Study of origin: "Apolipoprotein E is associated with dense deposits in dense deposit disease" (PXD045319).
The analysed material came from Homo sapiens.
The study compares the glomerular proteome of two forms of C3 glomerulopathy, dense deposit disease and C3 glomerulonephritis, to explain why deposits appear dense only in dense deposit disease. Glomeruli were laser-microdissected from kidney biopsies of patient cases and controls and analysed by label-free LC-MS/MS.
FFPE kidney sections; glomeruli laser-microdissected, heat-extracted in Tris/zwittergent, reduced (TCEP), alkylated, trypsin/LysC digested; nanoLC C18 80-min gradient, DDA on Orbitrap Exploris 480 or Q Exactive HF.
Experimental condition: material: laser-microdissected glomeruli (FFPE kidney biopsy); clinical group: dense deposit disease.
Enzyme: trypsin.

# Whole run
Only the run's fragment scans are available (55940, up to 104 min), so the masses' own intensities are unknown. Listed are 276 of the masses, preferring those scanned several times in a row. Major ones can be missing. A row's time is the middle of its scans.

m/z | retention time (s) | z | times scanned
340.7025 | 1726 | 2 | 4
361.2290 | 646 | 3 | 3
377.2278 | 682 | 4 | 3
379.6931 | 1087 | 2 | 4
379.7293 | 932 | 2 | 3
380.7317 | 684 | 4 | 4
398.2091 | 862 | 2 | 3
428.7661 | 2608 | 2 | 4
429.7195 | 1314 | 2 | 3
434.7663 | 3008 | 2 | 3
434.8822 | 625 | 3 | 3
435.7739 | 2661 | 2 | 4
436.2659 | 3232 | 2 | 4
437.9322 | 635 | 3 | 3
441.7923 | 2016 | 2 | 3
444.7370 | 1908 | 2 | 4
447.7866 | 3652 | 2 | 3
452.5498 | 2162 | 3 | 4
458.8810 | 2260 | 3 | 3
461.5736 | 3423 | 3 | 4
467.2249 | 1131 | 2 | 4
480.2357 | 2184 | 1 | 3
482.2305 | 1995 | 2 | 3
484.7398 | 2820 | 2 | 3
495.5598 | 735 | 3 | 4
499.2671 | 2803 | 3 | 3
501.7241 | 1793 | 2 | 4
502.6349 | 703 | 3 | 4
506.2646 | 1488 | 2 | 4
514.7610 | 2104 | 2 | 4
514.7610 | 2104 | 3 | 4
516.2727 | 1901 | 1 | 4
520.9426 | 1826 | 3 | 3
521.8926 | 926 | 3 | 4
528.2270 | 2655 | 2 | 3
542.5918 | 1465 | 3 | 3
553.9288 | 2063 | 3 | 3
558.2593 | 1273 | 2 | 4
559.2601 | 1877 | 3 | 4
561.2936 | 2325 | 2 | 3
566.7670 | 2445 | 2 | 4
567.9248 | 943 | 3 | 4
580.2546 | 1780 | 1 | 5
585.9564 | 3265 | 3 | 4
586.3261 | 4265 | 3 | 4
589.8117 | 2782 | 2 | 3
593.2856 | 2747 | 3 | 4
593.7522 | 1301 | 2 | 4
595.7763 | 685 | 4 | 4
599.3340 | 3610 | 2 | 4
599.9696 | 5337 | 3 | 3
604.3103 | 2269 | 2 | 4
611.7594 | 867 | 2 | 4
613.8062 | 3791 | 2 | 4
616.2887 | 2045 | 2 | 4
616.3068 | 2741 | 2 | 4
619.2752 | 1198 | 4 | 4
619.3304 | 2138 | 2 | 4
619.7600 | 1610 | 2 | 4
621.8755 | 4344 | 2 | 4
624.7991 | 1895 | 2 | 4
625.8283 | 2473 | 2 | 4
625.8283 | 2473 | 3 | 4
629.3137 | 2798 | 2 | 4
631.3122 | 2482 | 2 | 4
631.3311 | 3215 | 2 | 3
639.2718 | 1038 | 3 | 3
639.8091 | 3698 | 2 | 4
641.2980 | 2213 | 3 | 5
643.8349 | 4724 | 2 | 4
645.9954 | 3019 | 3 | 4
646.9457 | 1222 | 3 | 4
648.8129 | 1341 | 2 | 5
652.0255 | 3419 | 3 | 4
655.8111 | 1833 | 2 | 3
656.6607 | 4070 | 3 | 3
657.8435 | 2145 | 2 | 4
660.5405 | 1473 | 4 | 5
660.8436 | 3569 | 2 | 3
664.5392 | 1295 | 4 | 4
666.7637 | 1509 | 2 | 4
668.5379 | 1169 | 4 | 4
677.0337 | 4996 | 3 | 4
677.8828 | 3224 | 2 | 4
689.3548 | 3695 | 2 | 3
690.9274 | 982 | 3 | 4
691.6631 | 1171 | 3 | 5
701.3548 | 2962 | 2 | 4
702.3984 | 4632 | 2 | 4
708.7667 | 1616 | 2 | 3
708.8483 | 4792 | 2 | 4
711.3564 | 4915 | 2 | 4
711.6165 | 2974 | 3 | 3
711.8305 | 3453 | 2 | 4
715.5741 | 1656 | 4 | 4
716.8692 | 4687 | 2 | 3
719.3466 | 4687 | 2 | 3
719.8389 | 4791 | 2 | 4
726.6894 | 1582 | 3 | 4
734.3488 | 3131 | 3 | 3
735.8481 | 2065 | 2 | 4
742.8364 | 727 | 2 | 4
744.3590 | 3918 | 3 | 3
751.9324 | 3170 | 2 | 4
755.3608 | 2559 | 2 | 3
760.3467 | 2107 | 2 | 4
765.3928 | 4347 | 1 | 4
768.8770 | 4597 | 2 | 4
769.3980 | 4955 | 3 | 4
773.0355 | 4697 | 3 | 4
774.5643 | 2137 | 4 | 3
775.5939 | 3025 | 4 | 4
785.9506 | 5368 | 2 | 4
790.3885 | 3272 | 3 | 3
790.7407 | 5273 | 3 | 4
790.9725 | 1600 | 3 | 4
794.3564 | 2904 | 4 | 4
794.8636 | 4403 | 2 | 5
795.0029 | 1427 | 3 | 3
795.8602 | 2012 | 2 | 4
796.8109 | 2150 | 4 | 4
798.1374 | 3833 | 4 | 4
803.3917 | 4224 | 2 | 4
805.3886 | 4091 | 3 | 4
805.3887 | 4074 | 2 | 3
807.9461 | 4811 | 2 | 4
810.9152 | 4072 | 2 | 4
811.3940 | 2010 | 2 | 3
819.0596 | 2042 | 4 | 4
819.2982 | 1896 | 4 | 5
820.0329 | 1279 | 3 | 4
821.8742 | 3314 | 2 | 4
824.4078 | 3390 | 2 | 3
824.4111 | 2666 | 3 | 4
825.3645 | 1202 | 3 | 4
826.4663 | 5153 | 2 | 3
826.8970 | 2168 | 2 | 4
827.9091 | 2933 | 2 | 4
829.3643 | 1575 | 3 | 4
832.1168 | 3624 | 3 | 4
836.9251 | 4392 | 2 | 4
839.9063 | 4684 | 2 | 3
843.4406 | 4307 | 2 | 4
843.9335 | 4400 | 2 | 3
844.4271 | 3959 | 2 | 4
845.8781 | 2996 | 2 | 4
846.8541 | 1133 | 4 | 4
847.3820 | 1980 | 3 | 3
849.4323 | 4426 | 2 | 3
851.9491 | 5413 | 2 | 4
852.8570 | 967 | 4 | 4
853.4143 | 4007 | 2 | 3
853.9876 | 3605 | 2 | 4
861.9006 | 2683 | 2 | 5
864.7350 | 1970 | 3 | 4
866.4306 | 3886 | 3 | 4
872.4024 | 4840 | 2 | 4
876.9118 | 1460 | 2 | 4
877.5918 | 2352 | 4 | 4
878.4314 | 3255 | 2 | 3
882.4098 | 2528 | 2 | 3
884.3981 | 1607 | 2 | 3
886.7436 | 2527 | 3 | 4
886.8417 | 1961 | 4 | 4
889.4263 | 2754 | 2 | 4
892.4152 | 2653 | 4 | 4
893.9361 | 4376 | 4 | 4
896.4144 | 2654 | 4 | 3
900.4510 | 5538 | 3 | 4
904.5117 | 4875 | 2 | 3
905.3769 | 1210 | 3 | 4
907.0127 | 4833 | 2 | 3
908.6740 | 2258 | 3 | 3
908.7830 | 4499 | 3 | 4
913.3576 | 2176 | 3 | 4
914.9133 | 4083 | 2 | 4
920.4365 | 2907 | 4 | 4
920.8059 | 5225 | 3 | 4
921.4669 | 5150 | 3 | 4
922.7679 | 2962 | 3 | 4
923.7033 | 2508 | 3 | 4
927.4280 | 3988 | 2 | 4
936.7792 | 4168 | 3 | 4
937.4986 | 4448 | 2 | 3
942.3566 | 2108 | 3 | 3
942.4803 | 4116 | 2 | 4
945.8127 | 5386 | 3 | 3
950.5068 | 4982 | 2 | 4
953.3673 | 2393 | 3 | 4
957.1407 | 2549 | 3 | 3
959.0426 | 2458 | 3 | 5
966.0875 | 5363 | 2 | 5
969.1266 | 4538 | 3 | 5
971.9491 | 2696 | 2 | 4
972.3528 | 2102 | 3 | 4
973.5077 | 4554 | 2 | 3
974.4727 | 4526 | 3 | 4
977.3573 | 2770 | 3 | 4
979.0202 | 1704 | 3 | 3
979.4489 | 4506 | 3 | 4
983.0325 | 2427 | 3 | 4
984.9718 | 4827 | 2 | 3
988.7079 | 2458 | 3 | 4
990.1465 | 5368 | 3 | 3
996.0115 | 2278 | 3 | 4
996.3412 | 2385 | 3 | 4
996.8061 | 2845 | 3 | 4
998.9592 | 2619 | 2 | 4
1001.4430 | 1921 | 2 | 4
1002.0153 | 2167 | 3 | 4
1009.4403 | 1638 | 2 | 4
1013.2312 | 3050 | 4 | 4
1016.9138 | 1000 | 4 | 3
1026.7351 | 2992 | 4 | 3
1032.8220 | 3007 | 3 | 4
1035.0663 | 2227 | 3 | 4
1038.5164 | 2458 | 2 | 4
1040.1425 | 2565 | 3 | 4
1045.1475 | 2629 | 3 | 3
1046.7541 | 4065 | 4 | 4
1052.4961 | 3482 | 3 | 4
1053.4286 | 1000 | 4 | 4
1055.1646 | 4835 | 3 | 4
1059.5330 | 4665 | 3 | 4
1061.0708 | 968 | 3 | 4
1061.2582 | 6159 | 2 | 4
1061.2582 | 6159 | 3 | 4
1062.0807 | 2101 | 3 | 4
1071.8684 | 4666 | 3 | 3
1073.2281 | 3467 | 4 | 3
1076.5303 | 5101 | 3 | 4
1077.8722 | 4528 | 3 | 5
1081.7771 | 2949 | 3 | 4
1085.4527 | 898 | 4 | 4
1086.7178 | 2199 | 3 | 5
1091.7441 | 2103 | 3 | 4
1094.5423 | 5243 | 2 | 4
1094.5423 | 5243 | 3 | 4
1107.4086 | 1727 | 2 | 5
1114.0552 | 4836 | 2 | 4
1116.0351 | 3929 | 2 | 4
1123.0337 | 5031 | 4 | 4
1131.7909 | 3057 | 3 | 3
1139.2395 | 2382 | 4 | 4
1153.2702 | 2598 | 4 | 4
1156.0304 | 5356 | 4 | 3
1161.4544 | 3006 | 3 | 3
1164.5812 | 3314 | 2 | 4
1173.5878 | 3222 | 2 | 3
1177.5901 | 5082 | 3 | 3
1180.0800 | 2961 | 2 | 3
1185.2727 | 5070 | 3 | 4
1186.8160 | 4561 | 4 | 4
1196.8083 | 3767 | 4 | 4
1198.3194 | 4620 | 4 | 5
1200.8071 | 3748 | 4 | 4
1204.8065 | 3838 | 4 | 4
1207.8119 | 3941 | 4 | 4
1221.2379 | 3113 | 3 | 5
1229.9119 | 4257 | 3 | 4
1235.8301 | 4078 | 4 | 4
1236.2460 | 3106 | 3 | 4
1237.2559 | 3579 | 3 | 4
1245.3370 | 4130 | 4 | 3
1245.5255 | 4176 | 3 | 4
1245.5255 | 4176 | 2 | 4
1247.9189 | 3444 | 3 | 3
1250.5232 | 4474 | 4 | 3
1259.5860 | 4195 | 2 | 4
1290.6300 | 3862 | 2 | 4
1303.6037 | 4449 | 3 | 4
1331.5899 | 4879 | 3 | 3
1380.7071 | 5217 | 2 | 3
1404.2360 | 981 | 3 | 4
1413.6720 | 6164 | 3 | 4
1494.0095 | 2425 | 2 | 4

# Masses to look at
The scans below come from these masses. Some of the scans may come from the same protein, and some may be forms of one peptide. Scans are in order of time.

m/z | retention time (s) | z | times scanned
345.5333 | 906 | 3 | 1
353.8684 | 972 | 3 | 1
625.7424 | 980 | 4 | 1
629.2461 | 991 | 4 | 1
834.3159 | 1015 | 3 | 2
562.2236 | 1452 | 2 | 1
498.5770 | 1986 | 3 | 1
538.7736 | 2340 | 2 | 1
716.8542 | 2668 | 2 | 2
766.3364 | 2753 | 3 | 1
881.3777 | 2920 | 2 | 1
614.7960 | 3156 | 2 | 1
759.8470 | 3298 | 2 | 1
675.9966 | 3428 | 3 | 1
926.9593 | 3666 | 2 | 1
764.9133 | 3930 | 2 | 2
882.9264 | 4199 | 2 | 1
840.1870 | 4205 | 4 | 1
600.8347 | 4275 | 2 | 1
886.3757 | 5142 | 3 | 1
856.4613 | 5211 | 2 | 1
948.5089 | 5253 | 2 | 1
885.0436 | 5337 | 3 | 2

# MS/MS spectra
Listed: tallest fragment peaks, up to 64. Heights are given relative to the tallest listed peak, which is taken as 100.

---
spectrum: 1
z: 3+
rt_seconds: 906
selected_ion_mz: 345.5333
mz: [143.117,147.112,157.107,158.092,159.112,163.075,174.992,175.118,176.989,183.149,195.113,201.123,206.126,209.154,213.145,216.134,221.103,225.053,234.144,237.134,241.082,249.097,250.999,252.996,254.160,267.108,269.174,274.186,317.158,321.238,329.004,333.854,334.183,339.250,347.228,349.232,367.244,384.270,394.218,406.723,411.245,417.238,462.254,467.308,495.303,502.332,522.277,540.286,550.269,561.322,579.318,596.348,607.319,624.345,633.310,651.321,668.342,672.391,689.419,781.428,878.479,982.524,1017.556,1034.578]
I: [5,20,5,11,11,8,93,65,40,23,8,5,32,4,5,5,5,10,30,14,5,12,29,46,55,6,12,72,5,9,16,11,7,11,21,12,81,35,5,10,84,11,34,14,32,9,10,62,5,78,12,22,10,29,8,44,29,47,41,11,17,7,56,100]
Matches:
  RPLQEHVR | firm, 99%
From: Agrin (AGRN, O00468)
Peak assignments: 175.118 is y(1), 274.186 is y(2), 411.245 is y(3), 206.126 is y(3)^2+, 540.286 is y(4), 668.342 is y(5), 781.428 is y(6), 878.479 is y(7), 254.160 is b(2), 367.244 is b(3), 495.303 is b(4), 624.345 is b(5), 157.107 is y(1)-18, 158.092 is y(1)-17, 394.218 is y(3)-17, 522.277 is y(4)-18, 651.321 is y(5)-17, 237.134 is b(2)-17, 349.232 is b(3)-18, 607.319 is b(5)-17, 339.250 is a(3), 467.308 is a(4), 596.348 is a(5), 1034.578 is prec, 249.097 is internal EH-18, 267.108 is internal EH

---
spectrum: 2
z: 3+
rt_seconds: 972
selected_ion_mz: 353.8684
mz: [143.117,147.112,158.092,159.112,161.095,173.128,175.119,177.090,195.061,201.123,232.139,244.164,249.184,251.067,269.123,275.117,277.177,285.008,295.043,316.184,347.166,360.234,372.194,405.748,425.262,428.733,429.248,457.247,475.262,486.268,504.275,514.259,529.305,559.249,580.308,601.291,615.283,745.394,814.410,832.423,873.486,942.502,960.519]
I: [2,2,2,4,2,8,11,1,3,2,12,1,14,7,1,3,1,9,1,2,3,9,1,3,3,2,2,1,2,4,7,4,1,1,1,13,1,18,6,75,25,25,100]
Matches:
  VSLERN(+0.98)GRK | firm, 99%
From: Agrin (AGRN, O00468)
Peak assignments: 147.112 is y(1), 360.234 is y(3), 475.262 is y(4), 316.184 is y(5)^2+, 873.486 is y(7), 960.519 is y(8), 457.247 is b(8)^2+, 372.194 is y(6)-17^2+, 428.733 is y(7)-17^2+, 942.502 is y(8)-18, 159.112 is a(2), 173.128 is internal SL-28, 201.123 is internal SL, 486.268 is internal SLER, 514.259 is internal LERN(+0.98)

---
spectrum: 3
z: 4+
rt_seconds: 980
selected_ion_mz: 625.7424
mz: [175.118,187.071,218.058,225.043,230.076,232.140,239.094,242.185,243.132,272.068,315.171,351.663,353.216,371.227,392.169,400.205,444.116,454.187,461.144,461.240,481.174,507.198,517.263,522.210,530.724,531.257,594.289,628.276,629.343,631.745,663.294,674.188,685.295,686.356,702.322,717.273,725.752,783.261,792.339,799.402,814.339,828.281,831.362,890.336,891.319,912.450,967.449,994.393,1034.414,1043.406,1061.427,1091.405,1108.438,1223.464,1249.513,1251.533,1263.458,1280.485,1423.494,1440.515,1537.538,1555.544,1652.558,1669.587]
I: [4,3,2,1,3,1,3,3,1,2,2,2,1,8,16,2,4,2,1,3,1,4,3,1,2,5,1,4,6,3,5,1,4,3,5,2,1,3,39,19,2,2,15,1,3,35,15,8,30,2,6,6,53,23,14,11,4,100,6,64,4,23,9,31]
Matches:
  KLEC(+57.02)NGENDC(+57.02)GDNSDERDC(+57.02)GR | firm, 99%
From: Complement component C6 (C6, P13671)
Peak assignments: 175.118 is y(1), 232.140 is y(2), 392.169 is y(3), 507.198 is y(4), 663.294 is y(5), 792.339 is y(6), 454.187 is y(7)^2+, 994.393 is y(8), 1108.438 is y(9), 1223.464 is y(10), 1280.485 is y(11), 1440.515 is y(12), 1555.544 is y(13), 1669.587 is y(14), 242.185 is b(2), 371.227 is b(3), 531.257 is b(4), 702.322 is b(6), 351.663 is b(6)^2+, 831.362 is b(7), 530.724 is b(9)^2+, 890.336 is y(7)-17, 1091.405 is y(9)-17, 1263.458 is y(11)-17, 631.745 is y(11)-18^2+, 1423.494 is y(12)-17, 1537.538 is y(13)-18, 1652.558 is y(14)-17, 353.216 is b(3)-18, 628.276 is b(5)-17, 685.295 is b(6)-17, 814.339 is b(7)-17, 1043.406 is b(9)-17, 522.210 is b(9)-17^2+, 187.071 is internal GE, 218.058 is internal C(+57.02)G, 230.076 is internal ND, 243.132 is internal LE, 461.144 is internal EC(+57.02)NG

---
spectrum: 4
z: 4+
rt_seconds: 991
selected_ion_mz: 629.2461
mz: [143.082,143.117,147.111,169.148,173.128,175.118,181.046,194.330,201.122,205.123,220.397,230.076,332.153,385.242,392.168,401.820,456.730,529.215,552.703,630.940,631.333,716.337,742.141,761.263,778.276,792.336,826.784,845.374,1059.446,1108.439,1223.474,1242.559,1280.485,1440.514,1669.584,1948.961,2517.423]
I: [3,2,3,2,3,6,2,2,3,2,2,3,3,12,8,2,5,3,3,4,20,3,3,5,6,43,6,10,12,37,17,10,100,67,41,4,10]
Against scan 3, this peptide measures about 14.01 Da heavier. Shared peaks include scan 3's y(1), y(3), y(6), y(9), y(10), y(11), y(12) and y(14). Moved by the same mass: scan 3's b(3) to 385.242, b(6) to 716.337, b(7) to 845.374.
Matches:
  K(+14.02)LEC(+57.02)NGENDC(+57.02)GDNSDERDC(+57.02)GR | good, 85%
From: Complement component C6 (C6, P13671)
Peak assignments: 175.118 is y(1), 392.168 is y(3), 332.153 is y(5)^2+, 792.336 is y(6), 1108.439 is y(9), 1223.474 is y(10), 1280.485 is y(11), 1440.514 is y(12), 778.276 is y(13)^2+, 1669.584 is y(14), 385.242 is b(3), 716.337 is b(6), 845.374 is b(7), 826.784 is y(14)-17^2+, 529.215 is b(9)-17^2+, 230.076 is internal ND

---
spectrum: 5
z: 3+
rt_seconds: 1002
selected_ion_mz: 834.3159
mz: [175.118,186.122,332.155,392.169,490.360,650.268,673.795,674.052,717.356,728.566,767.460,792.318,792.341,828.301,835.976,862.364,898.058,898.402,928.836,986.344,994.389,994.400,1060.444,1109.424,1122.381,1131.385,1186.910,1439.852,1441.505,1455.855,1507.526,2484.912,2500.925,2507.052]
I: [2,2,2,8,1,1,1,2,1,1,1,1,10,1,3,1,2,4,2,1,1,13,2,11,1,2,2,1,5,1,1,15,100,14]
Relative to scan 3, this peptide measures about 0.99 Da heavier. The peaks in common include scan 3's y(1), y(3), y(6) and y(8). Moved by the same mass: that scan's y(9) to 1109.424, y(12) to 1441.505.
Matches:
  KLEC(+57.02)NGENDC(+57.02)GDN(+0.98)SDERDC(+57.02)GR | good, 90%
From: Complement component C6 (C6, P13671)
Peak assignments: 175.118 is y(1), 392.169 is y(3), 332.155 is y(5)^2+, 792.341 is y(6), 994.400 is y(8), 1109.424 is y(9), 1441.505 is y(12), 928.836 is y(16)^2+, 1186.910 is y(20)^2+, 1060.444 is b(9), 1507.526 is b(13), 828.301 is prec-18^3+, 2500.925 is prec

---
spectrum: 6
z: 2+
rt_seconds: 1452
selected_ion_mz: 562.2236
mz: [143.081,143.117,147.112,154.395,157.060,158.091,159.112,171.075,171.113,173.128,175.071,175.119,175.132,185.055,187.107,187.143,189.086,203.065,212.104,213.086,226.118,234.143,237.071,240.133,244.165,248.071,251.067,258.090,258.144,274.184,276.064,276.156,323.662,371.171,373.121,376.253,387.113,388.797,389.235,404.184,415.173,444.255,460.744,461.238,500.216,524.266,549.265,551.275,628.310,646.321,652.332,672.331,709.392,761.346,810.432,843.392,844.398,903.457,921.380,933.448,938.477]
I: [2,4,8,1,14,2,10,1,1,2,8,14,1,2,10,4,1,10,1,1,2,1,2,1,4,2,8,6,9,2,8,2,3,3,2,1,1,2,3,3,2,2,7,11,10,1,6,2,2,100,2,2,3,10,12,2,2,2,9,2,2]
Matches:
  SDC(+57.02)DPC(+57.02)IEK | firm, 99%
From: Complement component C6 (C6, P13671)
Peak assignments: 147.112 is y(1), 276.156 is y(2), 389.235 is y(3), 549.265 is y(4), 646.321 is y(5), 323.662 is y(5)^2+, 761.346 is y(6), 921.380 is y(7), 203.065 is b(2), 258.144 is y(2)-18, 628.310 is y(5)-18, 185.055 is b(2)-18, 175.071 is a(2), 213.086 is internal DP, 248.071 is internal DC(+57.02)-28, 258.090 is internal PC(+57.02), 276.064 is internal DC(+57.02), 371.171 is internal PC(+57.02)I, 500.216 is internal PC(+57.02)IE

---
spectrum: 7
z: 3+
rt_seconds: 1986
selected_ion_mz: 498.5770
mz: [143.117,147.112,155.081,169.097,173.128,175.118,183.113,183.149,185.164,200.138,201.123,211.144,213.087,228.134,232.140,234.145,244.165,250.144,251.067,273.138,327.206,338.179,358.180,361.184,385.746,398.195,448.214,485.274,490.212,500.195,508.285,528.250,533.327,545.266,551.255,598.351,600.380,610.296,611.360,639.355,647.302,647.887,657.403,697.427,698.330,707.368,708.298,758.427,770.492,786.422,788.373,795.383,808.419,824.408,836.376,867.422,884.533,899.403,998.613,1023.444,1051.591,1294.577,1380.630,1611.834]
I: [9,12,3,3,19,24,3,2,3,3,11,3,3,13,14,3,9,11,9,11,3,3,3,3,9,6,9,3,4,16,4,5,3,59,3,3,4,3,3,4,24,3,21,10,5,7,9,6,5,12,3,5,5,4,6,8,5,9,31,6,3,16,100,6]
Matches:
  LSNRPAFM(+31.99)PSEGR | good, 90%
From: Alpha-actinin-1 (ACTN1, P12814)
Peak assignments: 175.118 is y(1), 232.140 is y(2), 361.184 is y(3), 448.214 is y(4), 545.266 is y(5), 273.138 is y(5)^2+, 708.298 is y(6), 647.302 is y(11)^2+, 1380.630 is y(12), 201.123 is b(2), 639.355 is b(6), 786.422 is b(7), 183.113 is b(2)-18, 173.128 is a(2), 611.360 is a(6), 758.427 is a(7), 169.097 is internal PA, 358.180 is internal SNR

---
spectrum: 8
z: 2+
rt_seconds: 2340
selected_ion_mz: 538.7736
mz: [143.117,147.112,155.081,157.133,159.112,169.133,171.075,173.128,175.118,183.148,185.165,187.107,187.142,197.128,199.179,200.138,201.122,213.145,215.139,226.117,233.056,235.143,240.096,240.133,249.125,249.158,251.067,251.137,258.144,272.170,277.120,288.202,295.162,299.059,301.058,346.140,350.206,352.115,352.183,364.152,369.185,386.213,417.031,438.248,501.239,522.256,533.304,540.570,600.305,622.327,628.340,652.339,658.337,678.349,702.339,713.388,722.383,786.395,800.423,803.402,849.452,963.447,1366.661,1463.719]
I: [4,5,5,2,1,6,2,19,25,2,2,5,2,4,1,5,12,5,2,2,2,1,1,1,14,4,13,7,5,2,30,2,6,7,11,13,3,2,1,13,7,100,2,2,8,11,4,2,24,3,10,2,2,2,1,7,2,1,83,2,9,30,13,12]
Matches:
  IM(+31.99)SIVDPNR | good, 90%
From: Alpha-actinin-1 (ACTN1, P12814)
Peak assignments: 175.118 is y(1), 386.213 is y(3), 501.239 is y(4), 600.305 is y(5), 713.388 is y(6), 800.423 is y(7), 963.447 is y(8), 277.120 is b(2), 364.152 is b(3), 369.185 is y(3)-17, 346.140 is b(3)-18, 249.125 is a(2), 173.128 is internal SI-28, 201.122 is internal SI, 233.056 is internal M(+31.99)S-18, 251.067 is internal M(+31.99)S

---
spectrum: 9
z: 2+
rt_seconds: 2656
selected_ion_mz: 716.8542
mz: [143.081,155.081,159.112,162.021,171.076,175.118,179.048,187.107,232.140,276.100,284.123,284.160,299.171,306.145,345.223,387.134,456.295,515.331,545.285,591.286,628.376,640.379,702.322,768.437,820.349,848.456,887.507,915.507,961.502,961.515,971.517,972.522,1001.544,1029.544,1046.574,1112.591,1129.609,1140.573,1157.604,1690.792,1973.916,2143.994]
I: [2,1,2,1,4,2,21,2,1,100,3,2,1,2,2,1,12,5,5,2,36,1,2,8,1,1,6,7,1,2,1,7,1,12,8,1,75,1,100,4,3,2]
Matches:
  SVLRPSQFGGQPC(+57.02) | firm, 99%
From: Complement component C6 (C6, P13671)
Peak assignments: 179.048 is y(1), 276.100 is y(2), 187.107 is b(2), 456.295 is b(4), 640.379 is b(6), 768.437 is b(7), 915.507 is b(8), 972.522 is b(9), 1029.544 is b(10), 1157.604 is b(11), 387.134 is y(3)-17, 1140.573 is b(11)-17, 159.112 is a(2), 887.507 is a(8), 1001.544 is a(10), 1129.609 is a(11)

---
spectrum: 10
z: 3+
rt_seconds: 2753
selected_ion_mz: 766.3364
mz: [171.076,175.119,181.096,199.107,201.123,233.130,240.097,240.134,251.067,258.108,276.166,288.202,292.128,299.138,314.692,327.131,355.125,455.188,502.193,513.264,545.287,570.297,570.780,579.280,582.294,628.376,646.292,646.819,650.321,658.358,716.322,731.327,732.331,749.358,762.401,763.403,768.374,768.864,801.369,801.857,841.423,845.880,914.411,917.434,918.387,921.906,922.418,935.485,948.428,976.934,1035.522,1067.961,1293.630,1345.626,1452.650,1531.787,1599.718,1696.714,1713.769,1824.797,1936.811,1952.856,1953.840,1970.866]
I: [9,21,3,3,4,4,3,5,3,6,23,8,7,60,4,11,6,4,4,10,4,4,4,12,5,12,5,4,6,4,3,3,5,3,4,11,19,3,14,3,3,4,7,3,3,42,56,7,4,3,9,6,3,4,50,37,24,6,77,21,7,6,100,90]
Matches:
  YYQENFC(+57.02)EQIC(+57.02)SK(+14.02)QETR | fair, 70%
  YYQENFC(+57.02)EQIC(+57.02)SKQE(+14.02)TR | speculative, 15%
The fragments leave the site open.
From: Complement component C6 (C6, P13671)
Peak assignments, taking the likeliest candidate: 175.119 is y(1), 276.166 is y(2), 762.401 is y(6), 1035.522 is y(8), 582.294 is y(9)^2+, 646.819 is y(10)^2+, 1452.650 is y(11), 1599.718 is y(12), 1713.769 is y(13), 921.906 is y(14)^2+, 1970.866 is y(15), 327.131 is b(2), 455.188 is b(3), 1824.797 is y(14)-18, 1952.856 is y(15)-18, 1953.840 is y(15)-17, 976.934 is y(15)-18^2+, 299.138 is a(2), 240.097 is internal QE-18, 258.108 is internal QE, 292.128 is internal YQ

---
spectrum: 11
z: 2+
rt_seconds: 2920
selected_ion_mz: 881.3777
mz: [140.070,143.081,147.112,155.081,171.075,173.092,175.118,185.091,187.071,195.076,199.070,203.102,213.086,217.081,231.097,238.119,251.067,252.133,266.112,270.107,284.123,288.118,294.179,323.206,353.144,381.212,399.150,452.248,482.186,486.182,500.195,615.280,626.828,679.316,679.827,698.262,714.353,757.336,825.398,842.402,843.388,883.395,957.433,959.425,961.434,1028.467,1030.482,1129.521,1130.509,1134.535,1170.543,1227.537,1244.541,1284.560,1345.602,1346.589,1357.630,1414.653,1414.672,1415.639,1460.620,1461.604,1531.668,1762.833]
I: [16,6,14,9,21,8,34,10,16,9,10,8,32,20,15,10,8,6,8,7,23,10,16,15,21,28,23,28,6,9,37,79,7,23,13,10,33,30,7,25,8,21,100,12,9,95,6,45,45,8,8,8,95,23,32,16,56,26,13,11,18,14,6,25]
Matches:
  ETADTDTADQVM(+31.99)ASFK | good, 90%
From: Alpha-actinin-1 (ACTN1, P12814)
Peak assignments: 147.112 is y(1), 294.179 is y(2), 381.212 is y(3), 452.248 is y(4), 615.280 is y(5), 714.353 is y(6), 842.402 is y(7), 957.433 is y(8), 1028.467 is y(9), 1129.521 is y(10), 1244.541 is y(11), 1345.602 is y(12), 1460.620 is y(13), 1531.668 is y(14), 231.097 is b(2), 757.336 is y(14)-18^2+, 213.086 is b(2)-18, 284.123 is b(3)-18, 399.150 is b(4)-18, 500.195 is b(5)-18, 203.102 is a(2), 155.081 is internal TA-18, 173.092 is internal TA, 187.071 is internal AD, 199.070 is internal DT-18, 217.081 is internal DT, 270.107 is internal TAD-18, 288.118 is internal TAD

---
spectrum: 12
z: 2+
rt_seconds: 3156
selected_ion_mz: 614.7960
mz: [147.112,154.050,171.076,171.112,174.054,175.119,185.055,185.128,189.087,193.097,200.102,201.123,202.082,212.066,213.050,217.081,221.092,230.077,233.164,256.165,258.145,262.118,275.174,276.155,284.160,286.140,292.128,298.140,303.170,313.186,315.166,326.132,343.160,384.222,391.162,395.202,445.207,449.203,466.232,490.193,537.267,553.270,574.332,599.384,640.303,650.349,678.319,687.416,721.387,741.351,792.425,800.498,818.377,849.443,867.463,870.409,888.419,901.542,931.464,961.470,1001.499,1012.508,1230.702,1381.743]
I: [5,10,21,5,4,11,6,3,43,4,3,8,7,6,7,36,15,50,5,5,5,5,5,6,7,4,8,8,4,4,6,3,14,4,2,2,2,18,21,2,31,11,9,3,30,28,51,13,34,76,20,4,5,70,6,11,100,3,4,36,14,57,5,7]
Matches:
  SEYGAALAW(+3.99)EK | good, 90%
From: Complement component C6 (C6, P13671)
Peak assignments: 147.112 is y(1), 276.155 is y(2), 466.232 is y(3), 537.267 is y(4), 650.349 is y(5), 721.387 is y(6), 792.425 is y(7), 849.443 is y(8), 1012.508 is y(9), 217.081 is b(2), 258.145 is y(2)-18, 449.203 is y(3)-17, 490.193 is b(5)-18, 189.087 is a(2), 200.102 is internal GAA, 256.165 is internal AAL, 292.128 is internal YGA, 313.186 is internal GAAL, 391.162 is internal AW(+3.99)E

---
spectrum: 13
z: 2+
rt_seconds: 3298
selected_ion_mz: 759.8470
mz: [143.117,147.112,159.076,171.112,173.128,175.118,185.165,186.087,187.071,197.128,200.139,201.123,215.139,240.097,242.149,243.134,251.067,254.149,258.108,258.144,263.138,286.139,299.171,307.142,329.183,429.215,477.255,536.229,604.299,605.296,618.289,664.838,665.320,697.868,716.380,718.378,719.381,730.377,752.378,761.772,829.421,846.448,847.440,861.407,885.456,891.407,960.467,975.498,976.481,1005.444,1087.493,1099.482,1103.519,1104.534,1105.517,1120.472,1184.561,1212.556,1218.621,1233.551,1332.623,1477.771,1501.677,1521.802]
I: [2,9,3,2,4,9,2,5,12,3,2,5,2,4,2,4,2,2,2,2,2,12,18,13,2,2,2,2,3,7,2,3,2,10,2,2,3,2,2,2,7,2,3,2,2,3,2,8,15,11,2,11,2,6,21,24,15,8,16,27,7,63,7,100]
Matches:
  GEVLDNSFTGGIC(+57.02)K, carrying a sodium ion in place of a proton (+21.982 Da) at an undetermined site | good, 90%
From: Complement component C6 (C6, P13671)
Peak assignments: 147.112 is y(1), 307.142 is y(2), 477.255 is y(4), 1120.472 is y(10), 1233.551 is y(11), 1332.623 is y(12), 187.071 is b(2), 286.139 is b(3), 536.229 is b(5), 1212.556 is b(12), 618.289 is y(6)-17, 159.076 is a(2), 258.144 is a(3), 1184.561 is a(12), 329.183 is internal TGGI

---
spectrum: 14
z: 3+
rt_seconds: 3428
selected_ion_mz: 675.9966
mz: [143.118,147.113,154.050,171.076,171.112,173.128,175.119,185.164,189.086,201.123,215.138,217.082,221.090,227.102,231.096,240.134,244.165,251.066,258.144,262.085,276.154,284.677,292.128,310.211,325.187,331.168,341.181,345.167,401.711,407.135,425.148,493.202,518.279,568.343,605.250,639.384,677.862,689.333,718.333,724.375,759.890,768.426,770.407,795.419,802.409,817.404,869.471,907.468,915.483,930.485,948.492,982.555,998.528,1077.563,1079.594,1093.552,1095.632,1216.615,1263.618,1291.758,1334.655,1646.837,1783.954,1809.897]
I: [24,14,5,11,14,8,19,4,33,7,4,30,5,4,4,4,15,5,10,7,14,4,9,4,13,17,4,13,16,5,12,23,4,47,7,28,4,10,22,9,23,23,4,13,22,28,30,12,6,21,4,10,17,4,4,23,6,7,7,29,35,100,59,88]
Relative to scan 12, this peptide measures about 797.39 Da heavier. Shared peaks include that scan's b(2), y(1) and y(2). Moved by the same mass: that scan's y(3) to 1263.618 (y(11) here), y(4) to 1334.655 (y(12) here), y(8) to 1646.837 (y(16) here), y(9) to 1809.897 (y(17) here).
Matches:
  SEYGAALAWEK(+14.02)GSSGLEEK | fair, 80%
From: Complement component C6 (C6, P13671), if the peptide is right
Peak assignments: 147.113 is y(1), 276.154 is y(2), 518.279 is y(4), 948.492 is y(9), 1263.618 is y(11), 1334.655 is y(12), 724.375 is y(13)^2+, 759.890 is y(14)^2+, 795.419 is y(15)^2+, 1646.837 is y(16), 1809.897 is y(17), 217.082 is b(2), 258.144 is y(2)-18, 930.485 is y(9)-18, 189.086 is a(2), 292.128 is internal YGA

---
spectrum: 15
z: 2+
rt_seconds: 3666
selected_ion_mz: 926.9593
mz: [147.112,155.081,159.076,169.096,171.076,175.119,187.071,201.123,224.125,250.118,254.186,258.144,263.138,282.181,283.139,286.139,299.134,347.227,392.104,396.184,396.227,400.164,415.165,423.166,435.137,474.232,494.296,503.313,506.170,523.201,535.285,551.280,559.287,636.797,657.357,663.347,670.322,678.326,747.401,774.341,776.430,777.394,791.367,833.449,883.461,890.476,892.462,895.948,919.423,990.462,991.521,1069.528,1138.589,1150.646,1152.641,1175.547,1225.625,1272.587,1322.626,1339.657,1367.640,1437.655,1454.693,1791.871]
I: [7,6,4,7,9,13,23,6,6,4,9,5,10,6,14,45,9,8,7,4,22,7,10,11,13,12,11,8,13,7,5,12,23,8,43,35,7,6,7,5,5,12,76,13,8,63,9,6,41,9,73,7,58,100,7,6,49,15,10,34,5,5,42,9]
Relative to scan 13, this peptide measures about 334.22 Da heavier. Shared peaks include that scan's b(2), b(3) and y(1). Moved by the same mass: scan 13's y(10) to 1454.693 (y(13) here).
Matches:
  GEVLDNSFTGGIC(+57.02)K(+27.99)TVK | good, 90%
From: Complement component C6 (C6, P13671)
Peak assignments: 147.112 is y(1), 347.227 is y(3), 503.313 is y(4), 663.347 is y(5), 776.430 is y(6), 833.449 is y(7), 890.476 is y(8), 991.521 is y(9), 1138.589 is y(10), 1225.625 is y(11), 1339.657 is y(12), 1454.693 is y(13), 187.071 is b(2), 286.139 is b(3), 1322.626 is y(12)-17, 1437.655 is y(13)-17, 159.076 is a(2), 258.144 is a(3), 201.123 is internal TV

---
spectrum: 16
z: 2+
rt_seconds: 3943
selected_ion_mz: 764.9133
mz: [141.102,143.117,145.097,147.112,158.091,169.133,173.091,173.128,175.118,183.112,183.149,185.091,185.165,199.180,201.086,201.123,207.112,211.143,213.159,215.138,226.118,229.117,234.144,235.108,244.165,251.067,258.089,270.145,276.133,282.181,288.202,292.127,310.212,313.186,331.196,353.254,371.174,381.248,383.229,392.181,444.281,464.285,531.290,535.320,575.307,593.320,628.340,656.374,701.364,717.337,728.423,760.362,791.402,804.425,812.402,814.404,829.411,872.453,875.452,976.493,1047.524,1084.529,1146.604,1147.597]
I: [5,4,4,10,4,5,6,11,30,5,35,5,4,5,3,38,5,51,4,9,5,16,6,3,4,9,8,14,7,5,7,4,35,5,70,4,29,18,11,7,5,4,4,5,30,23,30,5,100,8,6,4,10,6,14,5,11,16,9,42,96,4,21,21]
Matches:
  TAPLVAFQPC(+57.02)IPSK | firm, 99%
From: Complement component C6 (C6, P13671)
Peak assignments: 147.112 is y(1), 234.144 is y(2), 331.196 is y(3), 444.281 is y(4), 701.364 is y(6), 829.411 is y(7), 976.493 is y(8), 1047.524 is y(9), 1146.604 is y(10), 173.091 is b(2), 270.145 is b(3), 383.229 is b(4), 313.186 is y(3)-18, 812.402 is y(7)-17, 464.285 is b(5)-18, 535.320 is b(6)-18, 145.097 is a(2), 183.149 is internal PL-28, 185.091 is internal PS, 185.165 is internal LV-28, 211.143 is internal PL, 213.159 is internal LV, 226.118 is internal QP, 258.089 is internal PC(+57.02), 276.133 is internal FQ, 282.181 is internal APL, 310.212 is internal PLV, 371.174 is internal PC(+57.02)I, 381.248 is internal APLV, 656.374 is internal PLVAFQ

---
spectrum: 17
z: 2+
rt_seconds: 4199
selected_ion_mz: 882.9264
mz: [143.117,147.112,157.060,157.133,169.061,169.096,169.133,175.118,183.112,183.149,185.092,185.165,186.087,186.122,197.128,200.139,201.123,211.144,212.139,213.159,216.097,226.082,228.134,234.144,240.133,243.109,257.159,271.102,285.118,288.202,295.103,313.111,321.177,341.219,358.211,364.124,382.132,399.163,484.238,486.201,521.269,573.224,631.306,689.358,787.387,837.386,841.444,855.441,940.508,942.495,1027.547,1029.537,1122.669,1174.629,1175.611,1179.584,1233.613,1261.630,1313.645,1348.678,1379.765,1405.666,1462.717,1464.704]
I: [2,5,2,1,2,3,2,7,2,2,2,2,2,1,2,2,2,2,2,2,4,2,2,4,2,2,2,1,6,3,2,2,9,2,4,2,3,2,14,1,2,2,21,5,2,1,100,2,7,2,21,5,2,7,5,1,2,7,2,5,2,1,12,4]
Matches:
  SSQGGSSFSVPIFYSSK | firm, 99%
From: Complement component C6 (C6, P13671)
Peak assignments: 147.112 is y(1), 234.144 is y(2), 321.177 is y(3), 484.238 is y(4), 631.306 is y(5), 841.444 is y(7), 940.508 is y(8), 1027.547 is y(9), 1261.630 is y(11), 1348.678 is y(12), 1462.717 is y(14), 787.387 is y(15)-17^2+, 157.060 is b(2)-18, 285.118 is b(3)-18, 399.163 is b(5)-18, 486.201 is b(6)-18, 573.224 is b(7)-18, 169.133 is internal VP-28, 183.149 is internal PI-28, 186.087 is internal QG, 197.128 is internal VP, 211.144 is internal PI, 216.097 is internal SQ, 243.109 is internal QGG, 358.211 is internal PIF

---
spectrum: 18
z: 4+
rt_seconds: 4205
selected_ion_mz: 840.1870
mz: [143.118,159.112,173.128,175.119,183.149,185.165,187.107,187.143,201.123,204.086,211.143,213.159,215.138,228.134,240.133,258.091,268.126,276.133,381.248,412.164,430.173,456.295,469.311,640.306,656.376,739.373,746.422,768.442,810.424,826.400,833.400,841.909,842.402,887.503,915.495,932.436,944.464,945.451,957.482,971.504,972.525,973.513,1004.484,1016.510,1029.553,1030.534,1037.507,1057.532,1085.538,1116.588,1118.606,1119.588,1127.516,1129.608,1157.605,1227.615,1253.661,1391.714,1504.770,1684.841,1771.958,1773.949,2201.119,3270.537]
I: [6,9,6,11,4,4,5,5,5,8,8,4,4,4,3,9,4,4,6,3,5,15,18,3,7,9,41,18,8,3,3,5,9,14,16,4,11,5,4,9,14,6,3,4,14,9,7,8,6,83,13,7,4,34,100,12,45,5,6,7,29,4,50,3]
Matches:
  SVLRPSQFGGQPC(+57.02)TAPLVAFQPC(+57.02)IPSKLC(+57.02)K(+14.02) | speculative, 20%
  SVLRPSQFGGQPC(+57.02)TAPLVAFQPC(+57.02)IPSK(+14.02)LC(+57.02)K | speculative, 15%
The fragments leave the site open.
From: Complement component C6 (C6, P13671), if the peptide is right
Peak assignments, taking the likeliest candidate: 746.422 is y(6), 1116.588 is y(9), 1391.714 is y(11), 1771.958 is y(15), 2201.119 is y(19), 187.107 is b(2), 456.295 is b(4), 768.442 is b(7), 915.495 is b(8), 972.525 is b(9), 1029.553 is b(10), 1157.605 is b(11), 1057.532 is b(20)^2+, 143.118 is y(1)-18, 1227.615 is y(10)-17, 833.400 is b(16)-18^2+, 159.112 is a(2), 887.503 is a(8), 1129.608 is a(11), 183.149 is internal PL-28, 185.165 is internal VL-28, 211.143 is internal PL, 213.159 is internal VL, 258.091 is internal PC(+57.02), 276.133 is internal QF, 381.248 is internal APLV, 430.173 is internal PC(+57.02)TA, 656.376 is internal PLVAFQ

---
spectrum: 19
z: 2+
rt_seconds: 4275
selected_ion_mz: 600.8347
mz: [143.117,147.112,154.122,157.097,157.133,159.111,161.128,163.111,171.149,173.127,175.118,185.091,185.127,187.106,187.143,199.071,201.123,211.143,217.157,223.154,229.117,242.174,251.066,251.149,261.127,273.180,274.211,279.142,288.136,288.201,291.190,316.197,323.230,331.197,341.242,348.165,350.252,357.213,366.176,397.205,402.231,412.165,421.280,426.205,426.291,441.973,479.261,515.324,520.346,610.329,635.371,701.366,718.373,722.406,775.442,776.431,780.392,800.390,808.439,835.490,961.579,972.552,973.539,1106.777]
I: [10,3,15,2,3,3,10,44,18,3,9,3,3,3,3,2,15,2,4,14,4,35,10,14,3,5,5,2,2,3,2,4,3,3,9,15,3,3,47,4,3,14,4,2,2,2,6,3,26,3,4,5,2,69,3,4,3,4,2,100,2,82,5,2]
Matches: unidentified

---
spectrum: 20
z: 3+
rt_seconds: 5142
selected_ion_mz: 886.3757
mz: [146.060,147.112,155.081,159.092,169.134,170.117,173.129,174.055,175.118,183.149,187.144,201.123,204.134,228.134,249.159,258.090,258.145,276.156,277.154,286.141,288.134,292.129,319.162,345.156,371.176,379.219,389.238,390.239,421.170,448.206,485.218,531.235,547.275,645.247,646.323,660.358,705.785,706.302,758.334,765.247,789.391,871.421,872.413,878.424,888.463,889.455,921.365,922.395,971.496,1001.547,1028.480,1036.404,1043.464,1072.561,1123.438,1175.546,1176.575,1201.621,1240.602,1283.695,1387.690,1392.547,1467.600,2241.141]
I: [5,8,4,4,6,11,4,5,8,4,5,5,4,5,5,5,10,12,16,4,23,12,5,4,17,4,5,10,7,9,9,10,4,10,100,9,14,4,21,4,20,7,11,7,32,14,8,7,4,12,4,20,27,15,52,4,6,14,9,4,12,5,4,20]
Against scan 6, this peptide measures about 1533.67 Da heavier. The peaks in common include that scan's y(1), y(2), y(3), y(5) and y(7).
Matches:
  C(+57.02)PINC(+57.02)LLGDFGPW(+3.99)SDC(+57.02)DPC(+57.02)IEK | good, 90%
From: Complement component C6 (C6, P13671)
Peak assignments: 147.112 is y(1), 276.156 is y(2), 389.238 is y(3), 646.323 is y(5), 921.365 is y(7), 1036.404 is y(8), 1123.438 is y(9), 705.785 is y(11)^2+, 1467.600 is y(12), 258.090 is b(2), 371.176 is b(3), 485.218 is b(4), 645.247 is b(5), 758.334 is b(6), 871.421 is b(7), 1043.464 is b(9), 258.145 is y(2)-18, 1392.547 is y(11)-18, 155.081 is internal GP, 228.134 is internal IN, 286.141 is internal LGD, 288.134 is internal PW(+3.99), 345.156 is internal GPW(+3.99), 765.247 is internal PW(+3.99)SDC(+57.02)D, 159.092 is W immonium

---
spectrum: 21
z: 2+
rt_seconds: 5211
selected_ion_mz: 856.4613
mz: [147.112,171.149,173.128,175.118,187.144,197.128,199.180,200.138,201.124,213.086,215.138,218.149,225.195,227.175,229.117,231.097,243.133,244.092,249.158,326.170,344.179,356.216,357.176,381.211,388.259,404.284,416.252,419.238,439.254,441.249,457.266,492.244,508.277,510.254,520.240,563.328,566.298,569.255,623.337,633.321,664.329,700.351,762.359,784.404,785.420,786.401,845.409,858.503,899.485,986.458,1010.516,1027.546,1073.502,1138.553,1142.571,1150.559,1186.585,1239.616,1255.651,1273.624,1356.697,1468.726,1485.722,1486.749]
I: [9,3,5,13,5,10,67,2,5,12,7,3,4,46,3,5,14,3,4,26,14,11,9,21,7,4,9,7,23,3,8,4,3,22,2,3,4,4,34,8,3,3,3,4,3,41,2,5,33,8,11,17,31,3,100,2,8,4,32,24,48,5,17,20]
Matches:
  LLETIDQLYLEYAK | firm, 99%
From: Alpha-actinin-1 (ACTN1, P12814)
Peak assignments: 147.112 is y(1), 218.149 is y(2), 381.211 is y(3), 510.254 is y(4), 623.337 is y(5), 786.401 is y(6), 899.485 is y(7), 1027.546 is y(8), 1142.571 is y(9), 1255.651 is y(10), 1356.697 is y(11), 227.175 is b(2), 356.216 is b(3), 457.266 is b(4), 200.138 is y(2)-18, 201.124 is y(2)-17, 492.244 is y(4)-18, 1010.516 is y(8)-17, 1468.726 is y(12)-17, 439.254 is b(4)-18, 199.180 is a(2), 187.144 is internal TI-28, 197.128 is internal TI-18, 213.086 is internal ET-18, 215.138 is internal TI, 229.117 is internal ID, 231.097 is internal ET, 243.133 is internal LE, 244.092 is internal DQ, 326.170 is internal LET-18, 344.179 is internal LET, 357.176 is internal IDQ, 520.240 is internal DQLY, 569.255 is internal YLEY

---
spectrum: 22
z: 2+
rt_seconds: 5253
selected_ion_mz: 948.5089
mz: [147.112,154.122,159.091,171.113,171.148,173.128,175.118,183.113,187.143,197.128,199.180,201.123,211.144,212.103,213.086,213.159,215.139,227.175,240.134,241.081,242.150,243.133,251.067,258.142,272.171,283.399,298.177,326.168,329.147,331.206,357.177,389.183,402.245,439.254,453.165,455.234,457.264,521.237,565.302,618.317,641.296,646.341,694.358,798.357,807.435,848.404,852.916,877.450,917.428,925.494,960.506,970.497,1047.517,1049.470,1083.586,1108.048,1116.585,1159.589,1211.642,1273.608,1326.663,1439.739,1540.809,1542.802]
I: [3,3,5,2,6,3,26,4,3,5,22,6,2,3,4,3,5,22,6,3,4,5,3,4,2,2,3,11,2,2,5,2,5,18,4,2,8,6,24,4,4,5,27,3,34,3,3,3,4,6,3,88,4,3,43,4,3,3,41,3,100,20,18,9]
Compared with scan 21, this peptide measures about 184.10 Da heavier. Shared peaks include scan 21's b(2) and b(4). Moved by the same mass: scan 21's y(1) to 331.206 (y(2) here), y(2) to 402.245 (y(3) here), y(3) to 565.302 (y(4) here), y(4) to 694.358 (y(5) here), y(5) to 807.435 (y(6) here).
Matches:
  LLETIDQLYLEYAK(+27.99)R | good, 90%
From: Alpha-actinin-1 (ACTN1, P12814)
Peak assignments: 175.118 is y(1), 331.206 is y(2), 402.245 is y(3), 565.302 is y(4), 694.358 is y(5), 807.435 is y(6), 970.497 is y(7), 1083.586 is y(8), 1211.642 is y(9), 1326.663 is y(10), 1439.739 is y(11), 1540.809 is y(12), 227.175 is b(2), 457.264 is b(4), 439.254 is b(4)-18, 199.180 is a(2), 187.143 is internal TI-28, 197.128 is internal TI-18, 215.139 is internal TI, 242.150 is internal QL, 243.133 is internal LE, 357.177 is internal IDQ

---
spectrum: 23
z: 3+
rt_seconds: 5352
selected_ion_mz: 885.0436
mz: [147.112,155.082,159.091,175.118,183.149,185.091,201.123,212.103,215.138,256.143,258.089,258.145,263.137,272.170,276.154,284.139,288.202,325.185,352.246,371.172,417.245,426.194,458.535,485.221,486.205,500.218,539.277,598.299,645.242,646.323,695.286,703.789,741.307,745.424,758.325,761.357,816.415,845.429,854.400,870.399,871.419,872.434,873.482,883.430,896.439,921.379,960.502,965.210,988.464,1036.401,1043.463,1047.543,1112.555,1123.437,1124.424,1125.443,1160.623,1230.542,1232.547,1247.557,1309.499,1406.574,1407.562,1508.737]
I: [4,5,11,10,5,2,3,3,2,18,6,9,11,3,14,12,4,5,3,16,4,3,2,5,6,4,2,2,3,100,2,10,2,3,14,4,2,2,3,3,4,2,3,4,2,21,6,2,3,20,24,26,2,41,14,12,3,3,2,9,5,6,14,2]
Against scan 20, this peptide measures about 4.00 Da lighter. The peaks in common include scan 20's b(7), b(9), y(1), y(2), y(5), y(7), y(8) and y(9). Moved by the same mass, divided by the ion's charge: scan 20's y(11)^2+ to 703.789.
Matches:
  C(+57.02)PINC(+57.02)LLGDFGPWSDC(+57.02)DPC(+57.02)IEK | firm, 99%
From: Complement component C6 (C6, P13671)
Peak assignments: 147.112 is y(1), 276.154 is y(2), 646.323 is y(5), 761.357 is y(6), 921.379 is y(7), 1036.401 is y(8), 1123.437 is y(9), 1309.499 is y(10), 1406.574 is y(11), 703.789 is y(11)^2+, 258.089 is b(2), 371.172 is b(3), 485.221 is b(4), 645.242 is b(5), 758.325 is b(6), 871.419 is b(7), 1043.463 is b(9), 1247.557 is b(11), 258.145 is y(2)-18, 695.286 is y(11)-17^2+, 741.307 is b(6)-17, 854.400 is b(7)-17, 1230.542 is b(11)-17, 155.082 is internal GP, 256.143 is internal PW-28, 284.139 is internal PW, 325.185 is internal PIN, 500.218 is internal PC(+57.02)IE, 598.299 is internal PINC(+57.02)L, 159.091 is W immonium

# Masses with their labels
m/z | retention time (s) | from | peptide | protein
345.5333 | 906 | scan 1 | RPLQEHVR | AGRN
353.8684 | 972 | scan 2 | VSLERN(+0.98)GRK | AGRN
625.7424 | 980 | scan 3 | KLEC(+57.02)NGENDC(+57.02)GDNSDERDC(+57.02)GR | C6
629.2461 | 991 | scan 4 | K(+14.02)LEC(+57.02)NGENDC(+57.02)GDNSDERDC(+57.02)GR | C6
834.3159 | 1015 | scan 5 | KLEC(+57.02)NGENDC(+57.02)GDN(+0.98)SDERDC(+57.02)GR | C6
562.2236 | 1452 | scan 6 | SDC(+57.02)DPC(+57.02)IEK | C6
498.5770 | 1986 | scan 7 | LSNRPAFM(+31.99)PSEGR | ACTN1
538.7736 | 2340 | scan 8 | IM(+31.99)SIVDPNR | ACTN1
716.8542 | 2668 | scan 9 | SVLRPSQFGGQPC(+57.02) | C6
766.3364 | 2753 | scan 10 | YYQENFC(+57.02)EQIC(+57.02)SK(+14.02)QETR (site uncertain) | C6
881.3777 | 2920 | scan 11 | ETADTDTADQVM(+31.99)ASFK | ACTN1
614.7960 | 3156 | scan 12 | SEYGAALAW(+3.99)EK | C6
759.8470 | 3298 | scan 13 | GEVLDNSFTGGIC(+57.02)K plus a sodium ion in place of a proton (+21.982 Da), site not determined | C6
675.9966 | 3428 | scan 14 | SEYGAALAWEK(+14.02)GSSGLEEK (uncertain) | C6, if the peptide is right
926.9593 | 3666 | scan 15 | GEVLDNSFTGGIC(+57.02)K(+27.99)TVK | C6
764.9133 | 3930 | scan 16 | TAPLVAFQPC(+57.02)IPSK | C6
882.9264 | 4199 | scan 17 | SSQGGSSFSVPIFYSSK | C6
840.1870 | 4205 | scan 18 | SVLRPSQFGGQPC(+57.02)TAPLVAFQPC(+57.02)IPSKLC(+57.02)K(+14.02) (only a guess) | C6, if the peptide is right
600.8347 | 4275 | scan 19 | unknown | -
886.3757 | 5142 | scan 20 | C(+57.02)PINC(+57.02)LLGDFGPW(+3.99)SDC(+57.02)DPC(+57.02)IEK | C6
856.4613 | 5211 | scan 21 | LLETIDQLYLEYAK | ACTN1
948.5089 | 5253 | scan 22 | LLETIDQLYLEYAK(+27.99)R | ACTN1
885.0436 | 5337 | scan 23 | C(+57.02)PINC(+57.02)LLGDFGPWSDC(+57.02)DPC(+57.02)IEK | C6

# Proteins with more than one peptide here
- Scans 1 and 2: 2 peptides of Agrin (AGRN, O00468). These scans cover residues 1239-1246 and 1727-1735 of its 2068 residues.
- Scans 3, 4, 5, 6, 9, 10, 12, 13, 15, 16, 17, 20 and 23: 10 peptides of Complement component C6 (C6, P13671). These scans cover residues 55-71, 78-99, 105-131, 155-175, 206-222, 272-288 and 449-459 of its 934 residues. Scans 14 and 18 may belong here too.
- Scans 7, 8, 11, 21 and 22: 5 peptides of Alpha-actinin-1 (ACTN1, P12814). These scans cover residues 347-359, 503-517, 795-803 and 819-834 of its 892 residues.